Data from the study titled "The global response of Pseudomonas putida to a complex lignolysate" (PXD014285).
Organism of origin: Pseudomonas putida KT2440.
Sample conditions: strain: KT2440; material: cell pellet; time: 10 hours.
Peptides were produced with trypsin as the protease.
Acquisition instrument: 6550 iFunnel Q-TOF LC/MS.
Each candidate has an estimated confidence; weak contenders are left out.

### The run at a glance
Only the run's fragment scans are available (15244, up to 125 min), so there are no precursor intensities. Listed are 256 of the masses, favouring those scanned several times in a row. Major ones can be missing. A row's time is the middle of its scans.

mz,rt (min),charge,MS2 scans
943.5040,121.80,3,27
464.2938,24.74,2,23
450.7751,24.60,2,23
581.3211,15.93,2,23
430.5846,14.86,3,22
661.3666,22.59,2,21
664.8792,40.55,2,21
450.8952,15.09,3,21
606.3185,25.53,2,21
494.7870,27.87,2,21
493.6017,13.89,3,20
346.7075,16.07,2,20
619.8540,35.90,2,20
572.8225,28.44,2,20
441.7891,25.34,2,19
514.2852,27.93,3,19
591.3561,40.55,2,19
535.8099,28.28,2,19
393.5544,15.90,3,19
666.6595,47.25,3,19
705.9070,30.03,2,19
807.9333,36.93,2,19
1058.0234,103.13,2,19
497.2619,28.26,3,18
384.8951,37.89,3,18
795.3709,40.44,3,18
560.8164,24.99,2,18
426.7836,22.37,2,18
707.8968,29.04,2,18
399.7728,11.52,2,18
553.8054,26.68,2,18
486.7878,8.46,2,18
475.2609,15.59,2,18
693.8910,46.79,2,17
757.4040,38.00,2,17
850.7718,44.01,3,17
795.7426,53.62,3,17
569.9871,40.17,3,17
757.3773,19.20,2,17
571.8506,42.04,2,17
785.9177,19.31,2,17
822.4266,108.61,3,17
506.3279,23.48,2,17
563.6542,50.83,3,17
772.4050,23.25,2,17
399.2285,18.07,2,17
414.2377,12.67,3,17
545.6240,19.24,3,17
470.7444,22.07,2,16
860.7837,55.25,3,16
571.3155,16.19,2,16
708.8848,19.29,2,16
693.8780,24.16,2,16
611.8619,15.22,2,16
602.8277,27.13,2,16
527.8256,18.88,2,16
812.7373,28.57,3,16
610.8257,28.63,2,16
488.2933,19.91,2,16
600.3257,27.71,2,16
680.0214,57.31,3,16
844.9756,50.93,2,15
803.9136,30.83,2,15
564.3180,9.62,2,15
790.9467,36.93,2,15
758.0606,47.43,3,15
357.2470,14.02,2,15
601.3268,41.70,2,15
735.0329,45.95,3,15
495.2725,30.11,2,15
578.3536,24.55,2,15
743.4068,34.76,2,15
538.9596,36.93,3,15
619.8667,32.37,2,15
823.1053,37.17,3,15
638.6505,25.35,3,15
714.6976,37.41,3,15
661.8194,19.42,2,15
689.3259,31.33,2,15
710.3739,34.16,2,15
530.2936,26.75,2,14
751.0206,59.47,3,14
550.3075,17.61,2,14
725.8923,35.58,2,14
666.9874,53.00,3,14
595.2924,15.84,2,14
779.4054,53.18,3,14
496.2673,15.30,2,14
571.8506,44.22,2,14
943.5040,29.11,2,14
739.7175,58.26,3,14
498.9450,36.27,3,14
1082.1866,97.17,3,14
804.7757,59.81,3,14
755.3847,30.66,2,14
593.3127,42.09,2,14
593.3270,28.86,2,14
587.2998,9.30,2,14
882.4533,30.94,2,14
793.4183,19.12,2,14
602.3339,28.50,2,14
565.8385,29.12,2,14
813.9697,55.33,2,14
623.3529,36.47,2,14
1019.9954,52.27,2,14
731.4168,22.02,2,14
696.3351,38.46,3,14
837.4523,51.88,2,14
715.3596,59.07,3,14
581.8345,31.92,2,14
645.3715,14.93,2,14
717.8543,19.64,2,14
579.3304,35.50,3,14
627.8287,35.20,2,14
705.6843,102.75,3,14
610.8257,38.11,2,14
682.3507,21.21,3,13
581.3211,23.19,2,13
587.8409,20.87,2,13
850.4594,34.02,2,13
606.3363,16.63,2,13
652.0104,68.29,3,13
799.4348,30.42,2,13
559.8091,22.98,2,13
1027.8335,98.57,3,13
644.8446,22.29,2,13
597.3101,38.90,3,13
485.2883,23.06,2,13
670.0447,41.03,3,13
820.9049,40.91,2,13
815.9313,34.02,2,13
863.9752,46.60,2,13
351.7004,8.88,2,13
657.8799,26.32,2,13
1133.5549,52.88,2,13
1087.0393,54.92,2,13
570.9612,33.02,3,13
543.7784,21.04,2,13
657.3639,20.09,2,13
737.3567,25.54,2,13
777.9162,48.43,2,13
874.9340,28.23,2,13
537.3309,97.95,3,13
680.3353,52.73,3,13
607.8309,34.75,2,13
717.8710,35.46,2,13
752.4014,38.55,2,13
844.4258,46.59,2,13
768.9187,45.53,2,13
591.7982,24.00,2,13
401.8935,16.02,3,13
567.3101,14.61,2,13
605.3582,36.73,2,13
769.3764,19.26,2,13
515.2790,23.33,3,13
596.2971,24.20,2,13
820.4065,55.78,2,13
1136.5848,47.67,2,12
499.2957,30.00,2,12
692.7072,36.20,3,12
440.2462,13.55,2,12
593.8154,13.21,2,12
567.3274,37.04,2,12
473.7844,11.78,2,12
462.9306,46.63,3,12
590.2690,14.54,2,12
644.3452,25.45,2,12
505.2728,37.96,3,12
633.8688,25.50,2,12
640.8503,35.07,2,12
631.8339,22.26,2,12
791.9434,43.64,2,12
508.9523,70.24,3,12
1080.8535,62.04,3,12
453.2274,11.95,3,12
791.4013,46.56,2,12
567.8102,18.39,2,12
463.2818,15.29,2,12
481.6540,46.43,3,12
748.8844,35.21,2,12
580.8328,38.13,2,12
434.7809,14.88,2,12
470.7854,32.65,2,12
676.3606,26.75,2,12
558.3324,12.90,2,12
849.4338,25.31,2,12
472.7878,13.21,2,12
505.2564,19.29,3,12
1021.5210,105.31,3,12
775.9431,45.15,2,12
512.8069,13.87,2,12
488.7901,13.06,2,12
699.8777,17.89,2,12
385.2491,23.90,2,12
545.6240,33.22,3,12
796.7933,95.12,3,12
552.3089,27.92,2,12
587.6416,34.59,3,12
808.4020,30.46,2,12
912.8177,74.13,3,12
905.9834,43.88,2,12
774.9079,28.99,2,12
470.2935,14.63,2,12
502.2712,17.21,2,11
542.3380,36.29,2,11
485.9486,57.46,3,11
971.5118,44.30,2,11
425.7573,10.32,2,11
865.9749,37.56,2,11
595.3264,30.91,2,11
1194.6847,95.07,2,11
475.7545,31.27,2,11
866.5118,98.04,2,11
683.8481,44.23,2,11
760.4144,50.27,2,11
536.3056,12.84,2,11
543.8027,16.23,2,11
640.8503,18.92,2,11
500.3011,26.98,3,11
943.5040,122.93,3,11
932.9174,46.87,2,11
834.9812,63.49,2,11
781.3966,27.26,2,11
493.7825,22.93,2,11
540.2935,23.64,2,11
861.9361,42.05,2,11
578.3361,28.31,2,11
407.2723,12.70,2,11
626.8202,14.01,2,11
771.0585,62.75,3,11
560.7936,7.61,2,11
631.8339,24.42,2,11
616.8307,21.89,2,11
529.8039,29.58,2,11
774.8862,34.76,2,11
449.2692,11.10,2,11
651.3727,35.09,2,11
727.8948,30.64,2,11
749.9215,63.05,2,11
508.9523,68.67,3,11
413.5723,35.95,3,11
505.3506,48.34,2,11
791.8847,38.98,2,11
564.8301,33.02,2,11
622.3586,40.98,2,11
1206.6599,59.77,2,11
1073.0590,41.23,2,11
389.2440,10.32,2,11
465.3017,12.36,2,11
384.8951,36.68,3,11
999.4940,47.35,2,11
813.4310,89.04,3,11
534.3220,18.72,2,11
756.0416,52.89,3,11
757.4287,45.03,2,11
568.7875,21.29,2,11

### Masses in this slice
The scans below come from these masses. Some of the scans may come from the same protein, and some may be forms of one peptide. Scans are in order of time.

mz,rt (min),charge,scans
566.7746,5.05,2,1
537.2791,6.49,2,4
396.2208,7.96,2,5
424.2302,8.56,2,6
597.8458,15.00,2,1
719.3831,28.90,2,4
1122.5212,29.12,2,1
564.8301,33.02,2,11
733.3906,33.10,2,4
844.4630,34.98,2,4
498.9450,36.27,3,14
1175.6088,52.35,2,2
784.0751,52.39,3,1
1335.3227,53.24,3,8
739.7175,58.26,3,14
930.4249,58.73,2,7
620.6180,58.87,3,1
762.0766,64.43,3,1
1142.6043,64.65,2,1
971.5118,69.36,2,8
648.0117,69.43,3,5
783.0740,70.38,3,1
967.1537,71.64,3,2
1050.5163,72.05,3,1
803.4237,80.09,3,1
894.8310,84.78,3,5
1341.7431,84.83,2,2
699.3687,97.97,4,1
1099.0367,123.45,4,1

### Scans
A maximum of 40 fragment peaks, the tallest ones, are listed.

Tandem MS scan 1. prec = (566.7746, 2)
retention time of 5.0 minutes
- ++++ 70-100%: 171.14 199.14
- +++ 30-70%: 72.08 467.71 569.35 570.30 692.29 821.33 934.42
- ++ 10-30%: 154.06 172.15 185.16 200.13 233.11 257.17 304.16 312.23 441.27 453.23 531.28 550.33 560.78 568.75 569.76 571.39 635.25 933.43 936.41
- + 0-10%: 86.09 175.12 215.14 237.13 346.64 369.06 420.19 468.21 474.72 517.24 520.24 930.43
Peak labels: 72.08: V immonium; 175.12: y1; 199.14: b2; 304.16: y2; 312.23: b3; 346.64: y6^2; 441.27: b4; 467.71: y8^2; 517.24: y9^2; 520.24: y4; 635.25: y5; 692.29: y6; 821.33: y7; 934.42: y8
Proposed sequence: VVLEGN[Deamidated]TDER
How sure: very strong, 98%
Other candidates: nothing close

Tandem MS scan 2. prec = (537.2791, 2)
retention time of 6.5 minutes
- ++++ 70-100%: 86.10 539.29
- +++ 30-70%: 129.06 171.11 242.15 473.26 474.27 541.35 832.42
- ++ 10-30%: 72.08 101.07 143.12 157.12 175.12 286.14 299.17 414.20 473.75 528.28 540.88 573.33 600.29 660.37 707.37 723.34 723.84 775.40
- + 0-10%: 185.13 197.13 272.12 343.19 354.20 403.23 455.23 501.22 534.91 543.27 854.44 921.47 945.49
Peak labels: 72.08: V immonium; 86.10: L/I immonium; 101.07: a2; 129.06: b2; 143.12: internal-LG-CO; 171.11: internal-LG; 175.12: y1; 185.13: internal-AL; 242.15: b3; 286.14: internal-LGD; 299.17: b4; 403.23: y3; 414.20: b5; 473.26: y9^2; 474.27: y4; 501.22: b6; 528.28: p-H2O^2; 573.33: y5; 600.29: b7; 660.37: y6; 775.40: y7; 832.42: y8; 945.49: y9
Proposed sequence: GALGDSVAEVR
How sure: very strong, 99%
Other candidates: nothing close

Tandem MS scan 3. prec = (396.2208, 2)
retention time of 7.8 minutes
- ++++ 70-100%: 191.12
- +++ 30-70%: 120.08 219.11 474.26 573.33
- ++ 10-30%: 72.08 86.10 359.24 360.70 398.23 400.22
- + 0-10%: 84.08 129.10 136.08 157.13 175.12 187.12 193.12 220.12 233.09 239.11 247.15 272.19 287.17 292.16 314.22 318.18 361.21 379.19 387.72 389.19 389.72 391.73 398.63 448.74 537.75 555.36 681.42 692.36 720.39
Peak labels: 72.08: V immonium; 86.10: L/I immonium; 120.08: F immonium; 175.12: y1; 191.12: a2; 219.11: b2; 287.17: y5^2; 318.18: b3; 359.24: y3; 360.70: y6^2; 474.26: y4; 573.33: y5; 720.39: y6
Proposed sequence: AFVDIAR
How sure: strong, 95%
Other candidates: nothing close

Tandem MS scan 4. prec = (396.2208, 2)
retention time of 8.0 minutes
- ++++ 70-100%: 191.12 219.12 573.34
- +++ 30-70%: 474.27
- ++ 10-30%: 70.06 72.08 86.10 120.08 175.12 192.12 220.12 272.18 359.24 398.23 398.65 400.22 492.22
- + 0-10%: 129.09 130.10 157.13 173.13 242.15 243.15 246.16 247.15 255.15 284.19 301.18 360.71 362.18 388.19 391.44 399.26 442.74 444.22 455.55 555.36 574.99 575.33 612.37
The same precursor as scan 3 and at about the same time. The peaks in common include that scan's b2, y1, y3, y4, y5 and y6^2.
Peak labels: 72.08: V immonium; 86.10: L/I immonium; 120.08: F immonium; 175.12: y1; 191.12: a2; 219.12: b2; 246.16: y2; 247.15: internal-FV; 359.24: y3; 360.71: y6^2; 474.27: y4; 573.34: y5
Proposed sequence: AFVDIAR
How sure: strong, 85%
Other candidates: FAVEVAR - very weak, 10%

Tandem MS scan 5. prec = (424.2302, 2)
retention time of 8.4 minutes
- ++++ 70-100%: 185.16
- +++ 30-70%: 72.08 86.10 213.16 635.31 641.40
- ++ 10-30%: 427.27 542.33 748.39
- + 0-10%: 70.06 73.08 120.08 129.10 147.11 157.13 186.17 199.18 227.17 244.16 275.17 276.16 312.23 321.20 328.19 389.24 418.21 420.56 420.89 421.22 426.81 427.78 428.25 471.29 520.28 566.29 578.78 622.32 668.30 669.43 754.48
Peak labels: 72.08: V immonium; 86.10: L/I immonium; 129.10: y1-H2O; 147.11: y1; 213.16: b2; 276.16: y2; 328.19: b3; 389.24: y3; 520.28: y4; 635.31: y5; 748.39: y6
Proposed sequence: VLDMLEK
How sure: very strong, 99%
Other candidates: nothing close

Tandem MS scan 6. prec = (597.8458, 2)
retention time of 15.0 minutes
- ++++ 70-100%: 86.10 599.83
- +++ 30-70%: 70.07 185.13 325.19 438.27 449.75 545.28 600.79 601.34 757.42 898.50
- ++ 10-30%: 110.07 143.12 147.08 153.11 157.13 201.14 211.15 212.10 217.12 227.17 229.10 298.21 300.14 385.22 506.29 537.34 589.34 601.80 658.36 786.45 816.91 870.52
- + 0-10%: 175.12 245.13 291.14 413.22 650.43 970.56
Peak labels: 70.07: P immonium; 86.10: L/I immonium; 175.12: y1; 212.10: b2; 325.19: b3; 438.27: b4; 537.34: b5; 545.28: y6; 589.34: p-NH3^2; 650.43: b6; 658.36: y7; 757.42: y8; 870.52: y9
Proposed sequence: NPILVIGAGANR
How sure: very strong, 99%
Other candidates: nothing close

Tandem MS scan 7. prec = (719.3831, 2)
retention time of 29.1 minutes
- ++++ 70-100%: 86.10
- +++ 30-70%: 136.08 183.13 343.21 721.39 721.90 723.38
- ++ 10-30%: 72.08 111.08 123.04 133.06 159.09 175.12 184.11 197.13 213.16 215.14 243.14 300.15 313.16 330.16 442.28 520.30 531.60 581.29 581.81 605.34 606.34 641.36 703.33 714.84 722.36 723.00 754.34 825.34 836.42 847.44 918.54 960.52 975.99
Peak labels: 72.08: V immonium; 86.10: L/I immonium; 136.08: Y immonium; 175.12: y1; 215.14: a2; 243.14: b2; 343.21: y3; 442.28: y4; 605.34: y5; 703.33: b6-NH3; 918.54: y8
Proposed sequence: LEYNSLLYVPAR
How sure: very strong, 99%
Other candidates: nothing close

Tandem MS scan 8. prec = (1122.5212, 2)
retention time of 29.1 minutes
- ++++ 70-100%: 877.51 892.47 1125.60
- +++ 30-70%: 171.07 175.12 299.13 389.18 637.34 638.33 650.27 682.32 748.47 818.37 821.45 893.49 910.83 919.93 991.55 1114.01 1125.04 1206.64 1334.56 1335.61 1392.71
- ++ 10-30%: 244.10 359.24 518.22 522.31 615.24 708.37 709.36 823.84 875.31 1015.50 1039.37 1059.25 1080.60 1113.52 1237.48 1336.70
Peak labels: 175.12: y1; 359.24: y3; 389.18: b4-H2O; 518.22: b5-NH3; 522.31: y4; 637.34: y5; 650.27: b6; 708.37: y6; 821.45: y7; 991.55: y9; 1113.52: p-H2O^2; 1114.01: p-NH3^2; 1206.64: y11; 1334.56: b13-H2O; 1392.71: y13
Proposed sequence: FASTQDDSGEQSVALADYLAR
How sure: very strong, 99%
Other candidates: nothing close

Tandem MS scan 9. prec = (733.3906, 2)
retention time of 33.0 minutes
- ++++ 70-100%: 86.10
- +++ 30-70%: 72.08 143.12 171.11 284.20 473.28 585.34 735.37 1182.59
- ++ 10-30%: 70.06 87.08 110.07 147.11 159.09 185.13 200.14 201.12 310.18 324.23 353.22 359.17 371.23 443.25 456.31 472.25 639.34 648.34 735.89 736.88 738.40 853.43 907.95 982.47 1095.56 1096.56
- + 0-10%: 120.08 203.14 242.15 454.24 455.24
Peak labels: 72.08: V immonium; 86.10: L/I immonium; 143.12: a2; 147.11: y1; 171.11: b2; 201.12: internal-IS; 284.20: b3; 310.18: y2; 353.22: b4-H2O; 371.23: b4; 639.34: y5; 648.34: y11^2; 738.40: y6; 853.43: y7; 982.47: y8; 1095.56: y9; 1096.56: y9 iso1; 1182.59: y10
Proposed sequence: AVISLEDVDTIYK
How sure: very strong, 99%
Other candidates: nothing close

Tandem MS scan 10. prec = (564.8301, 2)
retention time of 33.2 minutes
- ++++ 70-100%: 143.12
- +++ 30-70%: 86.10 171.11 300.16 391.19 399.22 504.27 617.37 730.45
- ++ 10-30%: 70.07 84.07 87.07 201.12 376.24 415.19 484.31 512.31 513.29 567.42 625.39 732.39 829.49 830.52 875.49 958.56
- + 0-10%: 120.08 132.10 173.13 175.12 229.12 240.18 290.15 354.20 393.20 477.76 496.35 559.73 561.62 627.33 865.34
Peak labels: 86.10: L/I immonium; 143.12: a2; 171.11: b2; 175.12: y1; 290.15: y2; 300.16: b3; 391.19: y3; 399.22: b4; 484.31: a5; 504.27: y4; 512.31: b5; 617.37: y5; 625.39: b6; 730.45: y6; 958.56: y8
Proposed sequence: GIEVLLLTDR
How sure: very strong, 99%
Other candidates: nothing close

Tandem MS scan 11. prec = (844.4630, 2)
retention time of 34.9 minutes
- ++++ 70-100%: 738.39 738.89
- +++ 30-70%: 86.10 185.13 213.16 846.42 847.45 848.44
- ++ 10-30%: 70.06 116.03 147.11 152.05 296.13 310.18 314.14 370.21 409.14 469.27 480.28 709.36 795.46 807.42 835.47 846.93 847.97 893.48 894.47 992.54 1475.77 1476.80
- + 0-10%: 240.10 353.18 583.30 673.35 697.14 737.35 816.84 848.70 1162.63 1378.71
Peak labels: 70.06: P immonium; 86.10: L/I immonium; 147.11: y1; 213.16: b2; 296.13: internal-PSE-H2O; 310.18: y2; 314.14: internal-PSE; 480.28: y4; 583.30: b6; 709.36: y6; 738.39: y14^2; 738.89: y14^2 iso1; 795.46: b8; 835.47: p-H2O^2; 893.48: y8; 992.54: y9; 1162.63: y11; 1378.71: y13; 1475.77: y14
Proposed sequence: VLPSEGIVALDNGIYK
How sure: very strong, 99%
Other candidates: nothing close

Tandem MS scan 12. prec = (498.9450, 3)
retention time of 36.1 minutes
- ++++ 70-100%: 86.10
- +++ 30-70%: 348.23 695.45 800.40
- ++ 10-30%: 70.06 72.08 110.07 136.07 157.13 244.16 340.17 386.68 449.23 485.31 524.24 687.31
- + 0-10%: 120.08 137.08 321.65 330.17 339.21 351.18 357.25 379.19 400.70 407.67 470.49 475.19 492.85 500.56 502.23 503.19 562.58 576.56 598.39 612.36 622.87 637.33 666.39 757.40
Peak labels: 70.06: P immonium; 86.10: L/I immonium; 110.07: H immonium; 136.07: Y immonium; 244.16: y2; 339.21: internal-PIQ; 348.23: y6^2; 357.25: y3; 400.70: b7^2; 449.23: b8^2; 485.31: y4; 503.19: b4; 598.39: y5; 622.87: y11^2; 666.39: y12^2; 687.31: b6; 695.45: y6; 800.40: b7
Proposed sequence: YSDHIALPIQLPK
How sure: very strong, 99%
Other candidates: nothing close

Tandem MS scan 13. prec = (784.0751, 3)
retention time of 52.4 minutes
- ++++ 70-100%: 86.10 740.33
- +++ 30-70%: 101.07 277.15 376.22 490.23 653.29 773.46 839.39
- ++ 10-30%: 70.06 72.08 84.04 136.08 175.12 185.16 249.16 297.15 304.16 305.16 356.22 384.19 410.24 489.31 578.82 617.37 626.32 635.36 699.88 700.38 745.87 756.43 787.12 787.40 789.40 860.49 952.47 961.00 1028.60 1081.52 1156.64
Peak labels: 70.06: P immonium; 72.08: V immonium; 84.04: E-H2O immonium; 86.10: L/I immonium; 101.07: Q immonium; 136.08: Y immonium; 175.12: y1; 249.16: a2; 277.15: b2; 297.15: internal-PAQ; 304.16: y2; 356.22: internal-LEL; 376.22: b3; 384.19: internal-SPAQ; 489.31: b4; 490.23: y4; 617.37: b5; 653.29: y5; 740.33: y6; 745.87: y13^2; 756.43: b7-NH3; 773.46: b7; 789.40: y14^2; 839.39: y7; 860.49: b8; 952.47: y8; 1028.60: b10; 1081.52: y9; 1156.64: b11
Proposed sequence: YLVLQGVSPAQLELVSYGEER
How sure: very strong, 99%
Other candidates: nothing close

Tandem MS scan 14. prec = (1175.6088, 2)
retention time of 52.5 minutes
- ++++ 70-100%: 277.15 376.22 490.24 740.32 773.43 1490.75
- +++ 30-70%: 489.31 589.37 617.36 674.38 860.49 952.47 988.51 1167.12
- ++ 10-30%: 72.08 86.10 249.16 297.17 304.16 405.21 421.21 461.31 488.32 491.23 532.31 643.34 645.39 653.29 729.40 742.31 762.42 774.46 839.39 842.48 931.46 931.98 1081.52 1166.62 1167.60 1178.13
The same neutral mass as scan 13, in a different charge state and at about the same time. The peaks in common include scan 13's b5, b8, y2, y5, y6, y7, y8 and y9.
Peak labels: 72.08: V immonium; 86.10: L/I immonium; 249.16: a2; 277.15: b2; 304.16: y2; 376.22: b3; 461.31: a4; 489.31: b4; 589.37: a5; 617.36: b5; 653.29: y5; 674.38: b6; 740.32: y6; 839.39: y7; 842.48: b8-H2O; 860.49: b8; 931.46: y17^2; 952.47: y8; 1081.52: y9; 1166.62: p-H2O^2; 1167.12: p-NH3^2; 1490.75: y13
Proposed sequence: YLVLQGVSPAQLELVSYGEER
How sure: very strong, 99%
Other candidates: nothing close

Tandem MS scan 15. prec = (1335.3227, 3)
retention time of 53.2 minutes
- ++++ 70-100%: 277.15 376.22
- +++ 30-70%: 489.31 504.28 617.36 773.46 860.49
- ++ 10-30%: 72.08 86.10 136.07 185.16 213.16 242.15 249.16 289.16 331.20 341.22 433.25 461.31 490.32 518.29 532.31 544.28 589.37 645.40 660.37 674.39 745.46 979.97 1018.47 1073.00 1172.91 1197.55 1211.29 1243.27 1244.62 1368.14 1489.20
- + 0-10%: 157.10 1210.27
Against scan 13, the neutral mass is about 1653.74 Da heavier. The peaks in common include scan 13's b2, b3, b4, b5, b7 and b8.
Peak labels: 72.08: V immonium; 86.10: L/I immonium; 185.16: internal-LV-CO; 213.16: internal-LV; 242.15: internal-LQ; 249.16: a2; 277.15: b2; 289.16: y2; 341.22: internal-VLQ; 376.22: b3; 461.31: a4; 489.31: b4; 589.37: a5; 617.36: b5; 674.39: b6; 745.46: a7; 773.46: b7; 860.49: b8; 1018.47: y8; 1197.55: y21^2; 1210.27: y33^3; 1368.14: y24^2
Proposed sequence: YLVLQGVSPAQLELVSYGEERPVATGNDEQSWAQNR
How sure: strong, 90%
Other candidates: nothing close

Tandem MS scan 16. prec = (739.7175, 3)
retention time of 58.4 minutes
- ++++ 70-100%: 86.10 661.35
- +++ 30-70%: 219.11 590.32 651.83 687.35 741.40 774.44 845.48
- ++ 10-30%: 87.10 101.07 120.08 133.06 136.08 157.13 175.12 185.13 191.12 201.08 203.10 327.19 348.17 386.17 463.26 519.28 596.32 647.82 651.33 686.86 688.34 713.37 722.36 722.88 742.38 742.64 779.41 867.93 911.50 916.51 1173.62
Peak labels: 86.10: L/I immonium; 87.10: L/I immonium iso1; 101.07: Q immonium; 120.08: F immonium; 185.13: internal-AL; 191.12: a2; 219.11: b2; 386.17: internal-DQAA; 519.28: y5; 590.32: y6; 651.33: b11^2; 661.35: y7; 686.86: b12^2; 713.37: b13-H2O^2; 722.36: b13^2; 774.44: y8; 845.48: y9; 911.50: b8; 916.51: y10; 1173.62: b10
Proposed sequence: FAELSHILFDQAALAAGDSLK
How sure: strong, 90%
Other candidates: nothing close

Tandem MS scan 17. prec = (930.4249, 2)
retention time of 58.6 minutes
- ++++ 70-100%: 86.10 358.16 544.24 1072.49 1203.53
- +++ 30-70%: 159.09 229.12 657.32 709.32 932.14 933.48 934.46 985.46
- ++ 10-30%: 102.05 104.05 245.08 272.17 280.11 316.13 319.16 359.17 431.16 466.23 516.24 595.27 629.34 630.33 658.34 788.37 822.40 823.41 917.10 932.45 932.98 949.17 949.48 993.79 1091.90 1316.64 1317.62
Peak labels: 86.10: L/I immonium; 102.05: E immonium; 104.05: M immonium; 159.09: W immonium; 229.12: b2; 245.08: internal-DE; 316.13: internal-EW; 319.16: y3; 358.16: b3; 431.16: internal-DEW; 466.23: y4; 516.24: a4; 544.24: b4; 595.27: y5; 657.32: b5; 709.32: y6; 788.37: b6; 822.40: y7; 985.46: y8; 1072.49: y9; 1203.53: y10
Proposed sequence: IDEWLMSYLNEFDGK
How sure: very strong, 99%
Other candidates: nothing close

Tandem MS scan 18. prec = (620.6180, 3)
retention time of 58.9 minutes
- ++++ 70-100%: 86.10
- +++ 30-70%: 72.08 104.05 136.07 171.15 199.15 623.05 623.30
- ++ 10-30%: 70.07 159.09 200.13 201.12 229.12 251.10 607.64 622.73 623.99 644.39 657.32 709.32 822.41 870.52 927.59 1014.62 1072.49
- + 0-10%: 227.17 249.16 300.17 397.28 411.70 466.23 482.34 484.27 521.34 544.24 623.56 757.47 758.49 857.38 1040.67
The same neutral mass as scan 17, in a different charge state and at about the same time. Recurring here: that scan's b2, b4, b5, y4, y6, y7 and y9.
Peak labels: 86.10: L/I immonium; 104.05: M immonium; 136.07: Y immonium; 159.09: W immonium; 201.12: a2; 229.12: b2; 251.10: internal-SY; 411.70: y7^2; 466.23: y4; 544.24: b4; 657.32: b5; 709.32: y6; 822.41: y7; 857.38: b7-H2O; 1072.49: y9
Proposed sequence: IDEWLMSYLNEFDGK
How sure: very strong, 99%
Other candidates: nothing close

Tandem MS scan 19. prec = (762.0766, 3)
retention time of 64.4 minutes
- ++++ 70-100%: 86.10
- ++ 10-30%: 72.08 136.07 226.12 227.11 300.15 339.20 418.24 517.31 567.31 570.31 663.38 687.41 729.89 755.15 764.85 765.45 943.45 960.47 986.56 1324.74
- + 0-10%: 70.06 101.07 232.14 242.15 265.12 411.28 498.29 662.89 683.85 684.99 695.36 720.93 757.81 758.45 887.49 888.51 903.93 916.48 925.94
Peak labels: 70.06: P immonium; 72.08: V immonium; 86.10: L/I immonium; 136.07: Y immonium; 226.12: internal-PQ; 232.14: y2; 265.12: a2; 300.15: internal-VEA; 339.20: internal-LPQ; 418.24: y4; 517.31: y5; 567.31: internal-PQLVE; 662.89: y13^2; 687.41: y7; 758.45: y8; 887.49: y9; 943.45: b8-NH3; 960.47: b8; 986.56: y10; 1324.74: y13
Proposed sequence: YEVNNNLLPQLVEAGLVVSGR
How sure: strong, 90%
Other candidates: nothing close

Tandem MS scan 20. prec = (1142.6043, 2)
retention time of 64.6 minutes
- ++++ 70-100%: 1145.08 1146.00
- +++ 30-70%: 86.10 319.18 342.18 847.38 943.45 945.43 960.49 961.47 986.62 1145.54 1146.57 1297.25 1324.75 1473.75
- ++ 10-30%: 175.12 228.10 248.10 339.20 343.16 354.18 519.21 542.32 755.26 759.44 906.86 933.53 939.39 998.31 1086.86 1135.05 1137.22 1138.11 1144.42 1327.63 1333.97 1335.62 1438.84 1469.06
Peak labels: 86.10: L/I immonium; 175.12: y1; 319.18: y3; 339.20: internal-LPQ; 847.38: b7; 943.45: b8-NH3; 960.49: b8; 1324.75: y13
Proposed sequence: YEVNNNLLPQLIDAGLVVSGR
How sure: very weak, 35%
Other candidates: YEVNNNLLPQLVEAGLVVSGR - very weak, 25%

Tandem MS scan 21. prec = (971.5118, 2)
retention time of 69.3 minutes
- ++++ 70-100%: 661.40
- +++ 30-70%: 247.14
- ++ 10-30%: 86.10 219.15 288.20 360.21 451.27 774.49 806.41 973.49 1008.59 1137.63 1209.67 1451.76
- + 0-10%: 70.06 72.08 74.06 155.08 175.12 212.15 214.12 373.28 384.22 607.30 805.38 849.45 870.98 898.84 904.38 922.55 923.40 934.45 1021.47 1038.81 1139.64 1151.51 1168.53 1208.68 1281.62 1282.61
Peak labels: 70.06: P immonium; 72.08: V immonium; 86.10: L/I immonium; 175.12: y1; 219.15: a2; 247.14: b2; 288.20: y2; 451.27: y3; 661.40: y5; 774.49: y6; 805.38: b7; 934.45: b8; 1008.59: y8; 1021.47: b9; 1137.63: y9; 1151.51: b10-NH3; 1168.53: b10; 1208.68: y10; 1281.62: b11; 1451.76: y12
Proposed sequence: VFIMDQAESFLPLYLR
How sure: strong, 90%
Other candidates: nothing close

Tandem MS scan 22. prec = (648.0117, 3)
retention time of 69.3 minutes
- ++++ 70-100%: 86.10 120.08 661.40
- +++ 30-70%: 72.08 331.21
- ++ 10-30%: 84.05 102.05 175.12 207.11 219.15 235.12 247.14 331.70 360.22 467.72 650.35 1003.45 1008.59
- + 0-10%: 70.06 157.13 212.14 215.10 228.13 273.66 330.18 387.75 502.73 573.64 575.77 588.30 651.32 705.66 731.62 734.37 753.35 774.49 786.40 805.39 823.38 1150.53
The same neutral mass as scan 21, in a different charge state and at about the same time. Recurring here: that scan's b2, b7, y1, y5, y6 and y8.
Peak labels: 70.06: P immonium; 72.08: V immonium; 84.05: E-H2O immonium; 86.10: L/I immonium; 102.05: E immonium; 120.08: F immonium; 175.12: y1; 219.15: a2; 247.14: b2; 331.21: y5^2; 360.22: b3; 387.75: y6^2; 661.40: y5; 734.37: b6; 774.49: y6; 805.39: b7; 1003.45: b9-H2O; 1008.59: y8; 1150.53: b10-H2O
Proposed sequence: VFIMDQAESFLPLYLR
How sure: strong, 90%
Other candidates: nothing close

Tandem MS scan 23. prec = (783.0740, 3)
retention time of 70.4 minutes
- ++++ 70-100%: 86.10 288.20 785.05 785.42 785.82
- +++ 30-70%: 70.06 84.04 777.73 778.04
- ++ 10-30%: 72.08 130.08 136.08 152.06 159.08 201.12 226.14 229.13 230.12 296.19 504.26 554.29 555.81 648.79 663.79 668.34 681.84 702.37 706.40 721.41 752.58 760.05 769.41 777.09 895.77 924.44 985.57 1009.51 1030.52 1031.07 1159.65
Peak labels: no ion series assigned
Proposed sequence: no confident match

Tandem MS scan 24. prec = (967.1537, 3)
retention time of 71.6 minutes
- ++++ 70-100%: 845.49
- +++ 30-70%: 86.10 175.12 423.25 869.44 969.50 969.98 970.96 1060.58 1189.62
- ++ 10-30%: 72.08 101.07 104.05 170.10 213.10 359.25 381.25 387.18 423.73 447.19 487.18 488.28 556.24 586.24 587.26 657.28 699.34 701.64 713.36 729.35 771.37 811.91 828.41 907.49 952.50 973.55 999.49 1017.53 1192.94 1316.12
Peak labels: 72.08: V immonium; 86.10: L/I immonium; 101.07: a2; 175.12: y1; 423.25: y7^2; 487.18: b6; 488.28: y4; 586.24: b7; 657.28: b8; 845.49: y7; 869.44: b10; 973.55: y8; 1060.58: y9; 1189.62: y10
Proposed sequence: GAGDADVALVEIGGTVGDIESQPFLEAIR
How sure: strong, 90%
Other candidates: nothing close

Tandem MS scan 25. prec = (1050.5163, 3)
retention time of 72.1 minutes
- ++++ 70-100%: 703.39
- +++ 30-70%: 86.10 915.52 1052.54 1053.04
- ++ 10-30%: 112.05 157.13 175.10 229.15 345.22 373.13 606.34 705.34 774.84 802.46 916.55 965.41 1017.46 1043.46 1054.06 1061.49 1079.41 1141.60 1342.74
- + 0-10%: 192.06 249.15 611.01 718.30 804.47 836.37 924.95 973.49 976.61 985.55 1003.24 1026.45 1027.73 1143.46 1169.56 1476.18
Peak labels: 86.10: L/I immonium; 345.22: y3; 606.34: y6; 703.39: y7; 802.46: y8; 836.37: b7; 965.41: b8; 1342.74: y14
Proposed sequence: YIDSEDIENQGTSLLEGADAILVPGGFGLR
How sure: weak, 60%
Other candidates: nothing close

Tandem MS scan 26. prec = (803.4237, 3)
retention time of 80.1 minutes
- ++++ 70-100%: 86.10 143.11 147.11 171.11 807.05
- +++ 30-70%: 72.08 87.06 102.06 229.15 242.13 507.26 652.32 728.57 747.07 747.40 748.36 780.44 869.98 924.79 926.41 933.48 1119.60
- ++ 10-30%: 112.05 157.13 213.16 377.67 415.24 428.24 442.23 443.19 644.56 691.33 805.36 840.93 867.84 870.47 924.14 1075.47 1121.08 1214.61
Peak labels: 72.08: V immonium; 86.10: L/I immonium; 87.06: N immonium; 102.06: E immonium; 171.11: b2; 442.23: b5; 507.26: y4; 652.32: b7-H2O; 869.98: y15^2; 1119.60: y20^2
Proposed sequence: AVEAADLIINIGHDVIEKPPFF
How sure: weak, 60%
Other candidates: nothing close

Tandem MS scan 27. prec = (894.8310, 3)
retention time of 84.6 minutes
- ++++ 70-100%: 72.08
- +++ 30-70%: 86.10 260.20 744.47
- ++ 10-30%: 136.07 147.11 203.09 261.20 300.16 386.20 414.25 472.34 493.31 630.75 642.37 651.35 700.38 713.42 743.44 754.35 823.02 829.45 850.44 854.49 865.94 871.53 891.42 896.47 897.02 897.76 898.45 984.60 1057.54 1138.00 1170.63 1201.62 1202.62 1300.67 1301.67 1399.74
Peak labels: 72.08: V immonium; 86.10: L/I immonium; 147.11: y1; 260.20: y2; 386.20: internal-IGNT; 472.34: y4; 642.37: y12^2; 713.42: b8; 854.49: y8-NH3; 871.53: y8; 984.60: y9; 1201.62: b13; 1202.62: b13 iso1; 1300.67: b14; 1301.67: b14 iso1; 1399.74: b15
Proposed sequence: TGISGALIGNTSEVVLDALQGDVLVLK
How sure: strong, 90%
Other candidates: nothing close

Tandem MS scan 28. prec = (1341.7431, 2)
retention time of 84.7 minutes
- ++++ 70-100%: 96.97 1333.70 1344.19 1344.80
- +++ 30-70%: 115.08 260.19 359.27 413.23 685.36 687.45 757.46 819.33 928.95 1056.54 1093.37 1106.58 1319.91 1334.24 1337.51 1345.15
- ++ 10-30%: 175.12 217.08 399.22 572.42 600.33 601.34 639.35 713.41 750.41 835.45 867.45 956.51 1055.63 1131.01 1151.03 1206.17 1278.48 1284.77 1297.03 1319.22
Peak labels: 260.19: y2; 600.33: b7; 713.41: b8; 867.45: b10-NH3; 1055.63: y10; 1206.17: y24^2
Proposed sequence: TGISGALIGNTSEVVLDALQGDVLVLK
How sure: weak, 60%
Other candidates: nothing close

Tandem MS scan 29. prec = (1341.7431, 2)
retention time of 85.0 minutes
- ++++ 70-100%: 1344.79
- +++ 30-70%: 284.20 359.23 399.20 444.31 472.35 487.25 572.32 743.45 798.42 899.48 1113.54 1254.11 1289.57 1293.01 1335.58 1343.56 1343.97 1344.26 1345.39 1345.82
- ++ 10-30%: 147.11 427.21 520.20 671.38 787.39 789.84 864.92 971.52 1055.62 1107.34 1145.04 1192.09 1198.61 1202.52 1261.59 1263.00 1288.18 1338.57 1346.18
Peak labels: 472.35: y4; 487.25: b6
Proposed sequence: TGISGALIGNTSEVVLDALQGDVLVLK
How sure: weak, 60%
Other candidates: nothing close

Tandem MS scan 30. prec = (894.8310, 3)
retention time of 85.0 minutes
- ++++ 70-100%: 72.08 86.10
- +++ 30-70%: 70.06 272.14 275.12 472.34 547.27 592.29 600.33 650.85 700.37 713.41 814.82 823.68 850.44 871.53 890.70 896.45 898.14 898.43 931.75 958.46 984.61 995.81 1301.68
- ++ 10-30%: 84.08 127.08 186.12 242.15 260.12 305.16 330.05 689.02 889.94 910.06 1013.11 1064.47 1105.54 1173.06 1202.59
Same precursor as scan 27 and at about the same time. Recurring here: that scan's b8, y4, y8 and y9.
Peak labels: 72.08: V immonium; 84.08: K-NH3 immonium; 86.10: L/I immonium; 242.15: internal-GAL; 472.34: y4; 600.33: b7; 713.41: b8; 871.53: y8; 984.61: y9
Proposed sequence: TGISGALIGNTSEVVLDALQGDVLVLK
How sure: weak, 60%
Other candidates: nothing close

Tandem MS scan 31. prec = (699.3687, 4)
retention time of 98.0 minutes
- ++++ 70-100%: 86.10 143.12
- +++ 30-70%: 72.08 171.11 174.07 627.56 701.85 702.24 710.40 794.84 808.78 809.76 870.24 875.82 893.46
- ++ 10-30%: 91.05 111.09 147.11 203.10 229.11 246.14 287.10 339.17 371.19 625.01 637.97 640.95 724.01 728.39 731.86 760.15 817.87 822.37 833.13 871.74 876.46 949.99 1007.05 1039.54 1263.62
Peak labels: 72.08: V immonium; 86.10: L/I immonium; 143.12: a2; 171.11: b2; 371.19: b4; 808.78: y21^3; 876.46: y7-NH3; 893.46: y7; 949.99: y16^2; 1039.54: b20-H2O^2
Proposed sequence: AVEAADLIINIGHDVIEKPPFFMVR
How sure: weak, 60%
Other candidates: nothing close

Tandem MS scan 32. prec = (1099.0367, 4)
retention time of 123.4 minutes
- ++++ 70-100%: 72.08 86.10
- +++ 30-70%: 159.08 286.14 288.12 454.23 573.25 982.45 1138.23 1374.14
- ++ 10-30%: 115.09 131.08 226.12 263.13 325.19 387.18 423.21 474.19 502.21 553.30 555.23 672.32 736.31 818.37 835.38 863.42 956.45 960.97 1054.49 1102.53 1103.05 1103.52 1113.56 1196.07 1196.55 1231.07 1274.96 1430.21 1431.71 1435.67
Peak labels: 72.08: V immonium; 86.10: L/I immonium; 131.08: a2; 159.08: b2; 226.12: internal-PQ; 286.14: internal-VDA; 288.12: b3; 325.19: internal-PQV; 387.18: b4; 454.23: internal-PQVE; 502.21: b5; 553.30: internal-PQVEV; 555.23: b6-H2O; 573.25: b6; 672.32: b7; 835.38: b8; 982.45: b9; 1231.07: y21^2; 1430.21: y25^2; 1435.67: b13
Proposed sequence: SAEVDAVYFPQVEVIGDIANSVWQISEALTDTAHWDFNR
How sure: strong, 90%
Other candidates: nothing close

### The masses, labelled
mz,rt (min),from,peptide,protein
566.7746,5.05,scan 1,VVLEGN[Deamidated]TDER,pal
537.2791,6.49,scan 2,GALGDSVAEVR,htpG
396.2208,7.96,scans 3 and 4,AFVDIAR,htpG
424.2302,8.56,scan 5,VLDMLEK,htpG
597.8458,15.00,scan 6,NPILVIGAGANR,Acetolactate synthase (Q877U6)
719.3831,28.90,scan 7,LEYNSLLYVPAR,htpG
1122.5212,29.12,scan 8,FASTQDDSGEQSVALADYLAR,htpG
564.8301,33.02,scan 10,GIEVLLLTDR,htpG
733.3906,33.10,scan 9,AVISLEDVDTIYK,pyrG
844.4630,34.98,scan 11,VLPSEGIVALDNGIYK,Acetolactate synthase (Q877U6)
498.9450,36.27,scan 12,YSDHIALPIQLPK,htpG
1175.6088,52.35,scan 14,YLVLQGVSPAQLELVSYGEER,pal
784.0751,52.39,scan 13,YLVLQGVSPAQLELVSYGEER,pal
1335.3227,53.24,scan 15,YLVLQGVSPAQLELVSYGEERPVATGNDEQSWAQNR,pal
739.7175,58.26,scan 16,FAELSHILFDQAALAAGDSLK,htpG
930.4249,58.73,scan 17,IDEWLMSYLNEFDGK,htpG
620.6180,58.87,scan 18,IDEWLMSYLNEFDGK,htpG
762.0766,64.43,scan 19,YEVNNNLLPQLVEAGLVVSGR,pyrG
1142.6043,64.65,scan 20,YEVNNNLLPQLIDAGLVVSGR (only a guess),-
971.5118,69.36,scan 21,VFIMDQAESFLPLYLR,htpG
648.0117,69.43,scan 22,VFIMDQAESFLPLYLR,htpG
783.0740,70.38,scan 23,no label,-
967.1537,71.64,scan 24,GAGDADVALVEIGGTVGDIESQPFLEAIR,pyrG
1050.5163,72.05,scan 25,YIDSEDIENQGTSLLEGADAILVPGGFGLR (uncertain),"pyrG, if the peptide is right"
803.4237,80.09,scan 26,AVEAADLIINIGHDVIEKPPFF (uncertain),"Acetolactate synthase (Q877U6), if the peptide is right"
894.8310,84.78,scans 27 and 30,TGISGALIGNTSEVVLDALQGDVLVLK,Universal stress protein family (Q88KV2)
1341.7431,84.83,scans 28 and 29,TGISGALIGNTSEVVLDALQGDVLVLK (uncertain),"Universal stress protein family (Q88KV2), if the peptide is right"
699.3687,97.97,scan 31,AVEAADLIINIGHDVIEKPPFFMVR (uncertain),"Acetolactate synthase (Q877U6), if the peptide is right"
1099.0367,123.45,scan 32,SAEVDAVYFPQVEVIGDIANSVWQISEALTDTAHWDFNR,a variant or close relative of Acetolactate synthase (Q877U6)

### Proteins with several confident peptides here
- Scans 1, 13, 14 and 15: 3 peptides of Peptidoglycan-associated lipoprotein (pal, P0A138). These scans cover residues 96-105 and 125-160 of its 166 residues.
- Scans 2, 3, 4, 5, 7, 8, 10, 12, 16, 17, 18, 21 and 22: 10 peptides of Chaperone protein HtpG (htpG, Q88FB9). These scans cover residues 203-215, 278-289, 310-325, 362-368, 408-428, 460-491, 524-534 and 596-616 of its 634 residues.
- Scans 6, 11 and 32: 3 peptides of Acetolactate synthase (PP_1157, Q877U6) or of its close relatives. Scans 26 and 31 may belong here too.
- Scans 9, 19 and 24: 3 peptides of CTP synthase (pyrG, Q88MG1). These scans cover residues 129-157, 233-245 and 470-490 of its 542 residues. Scan 25 may belong here too.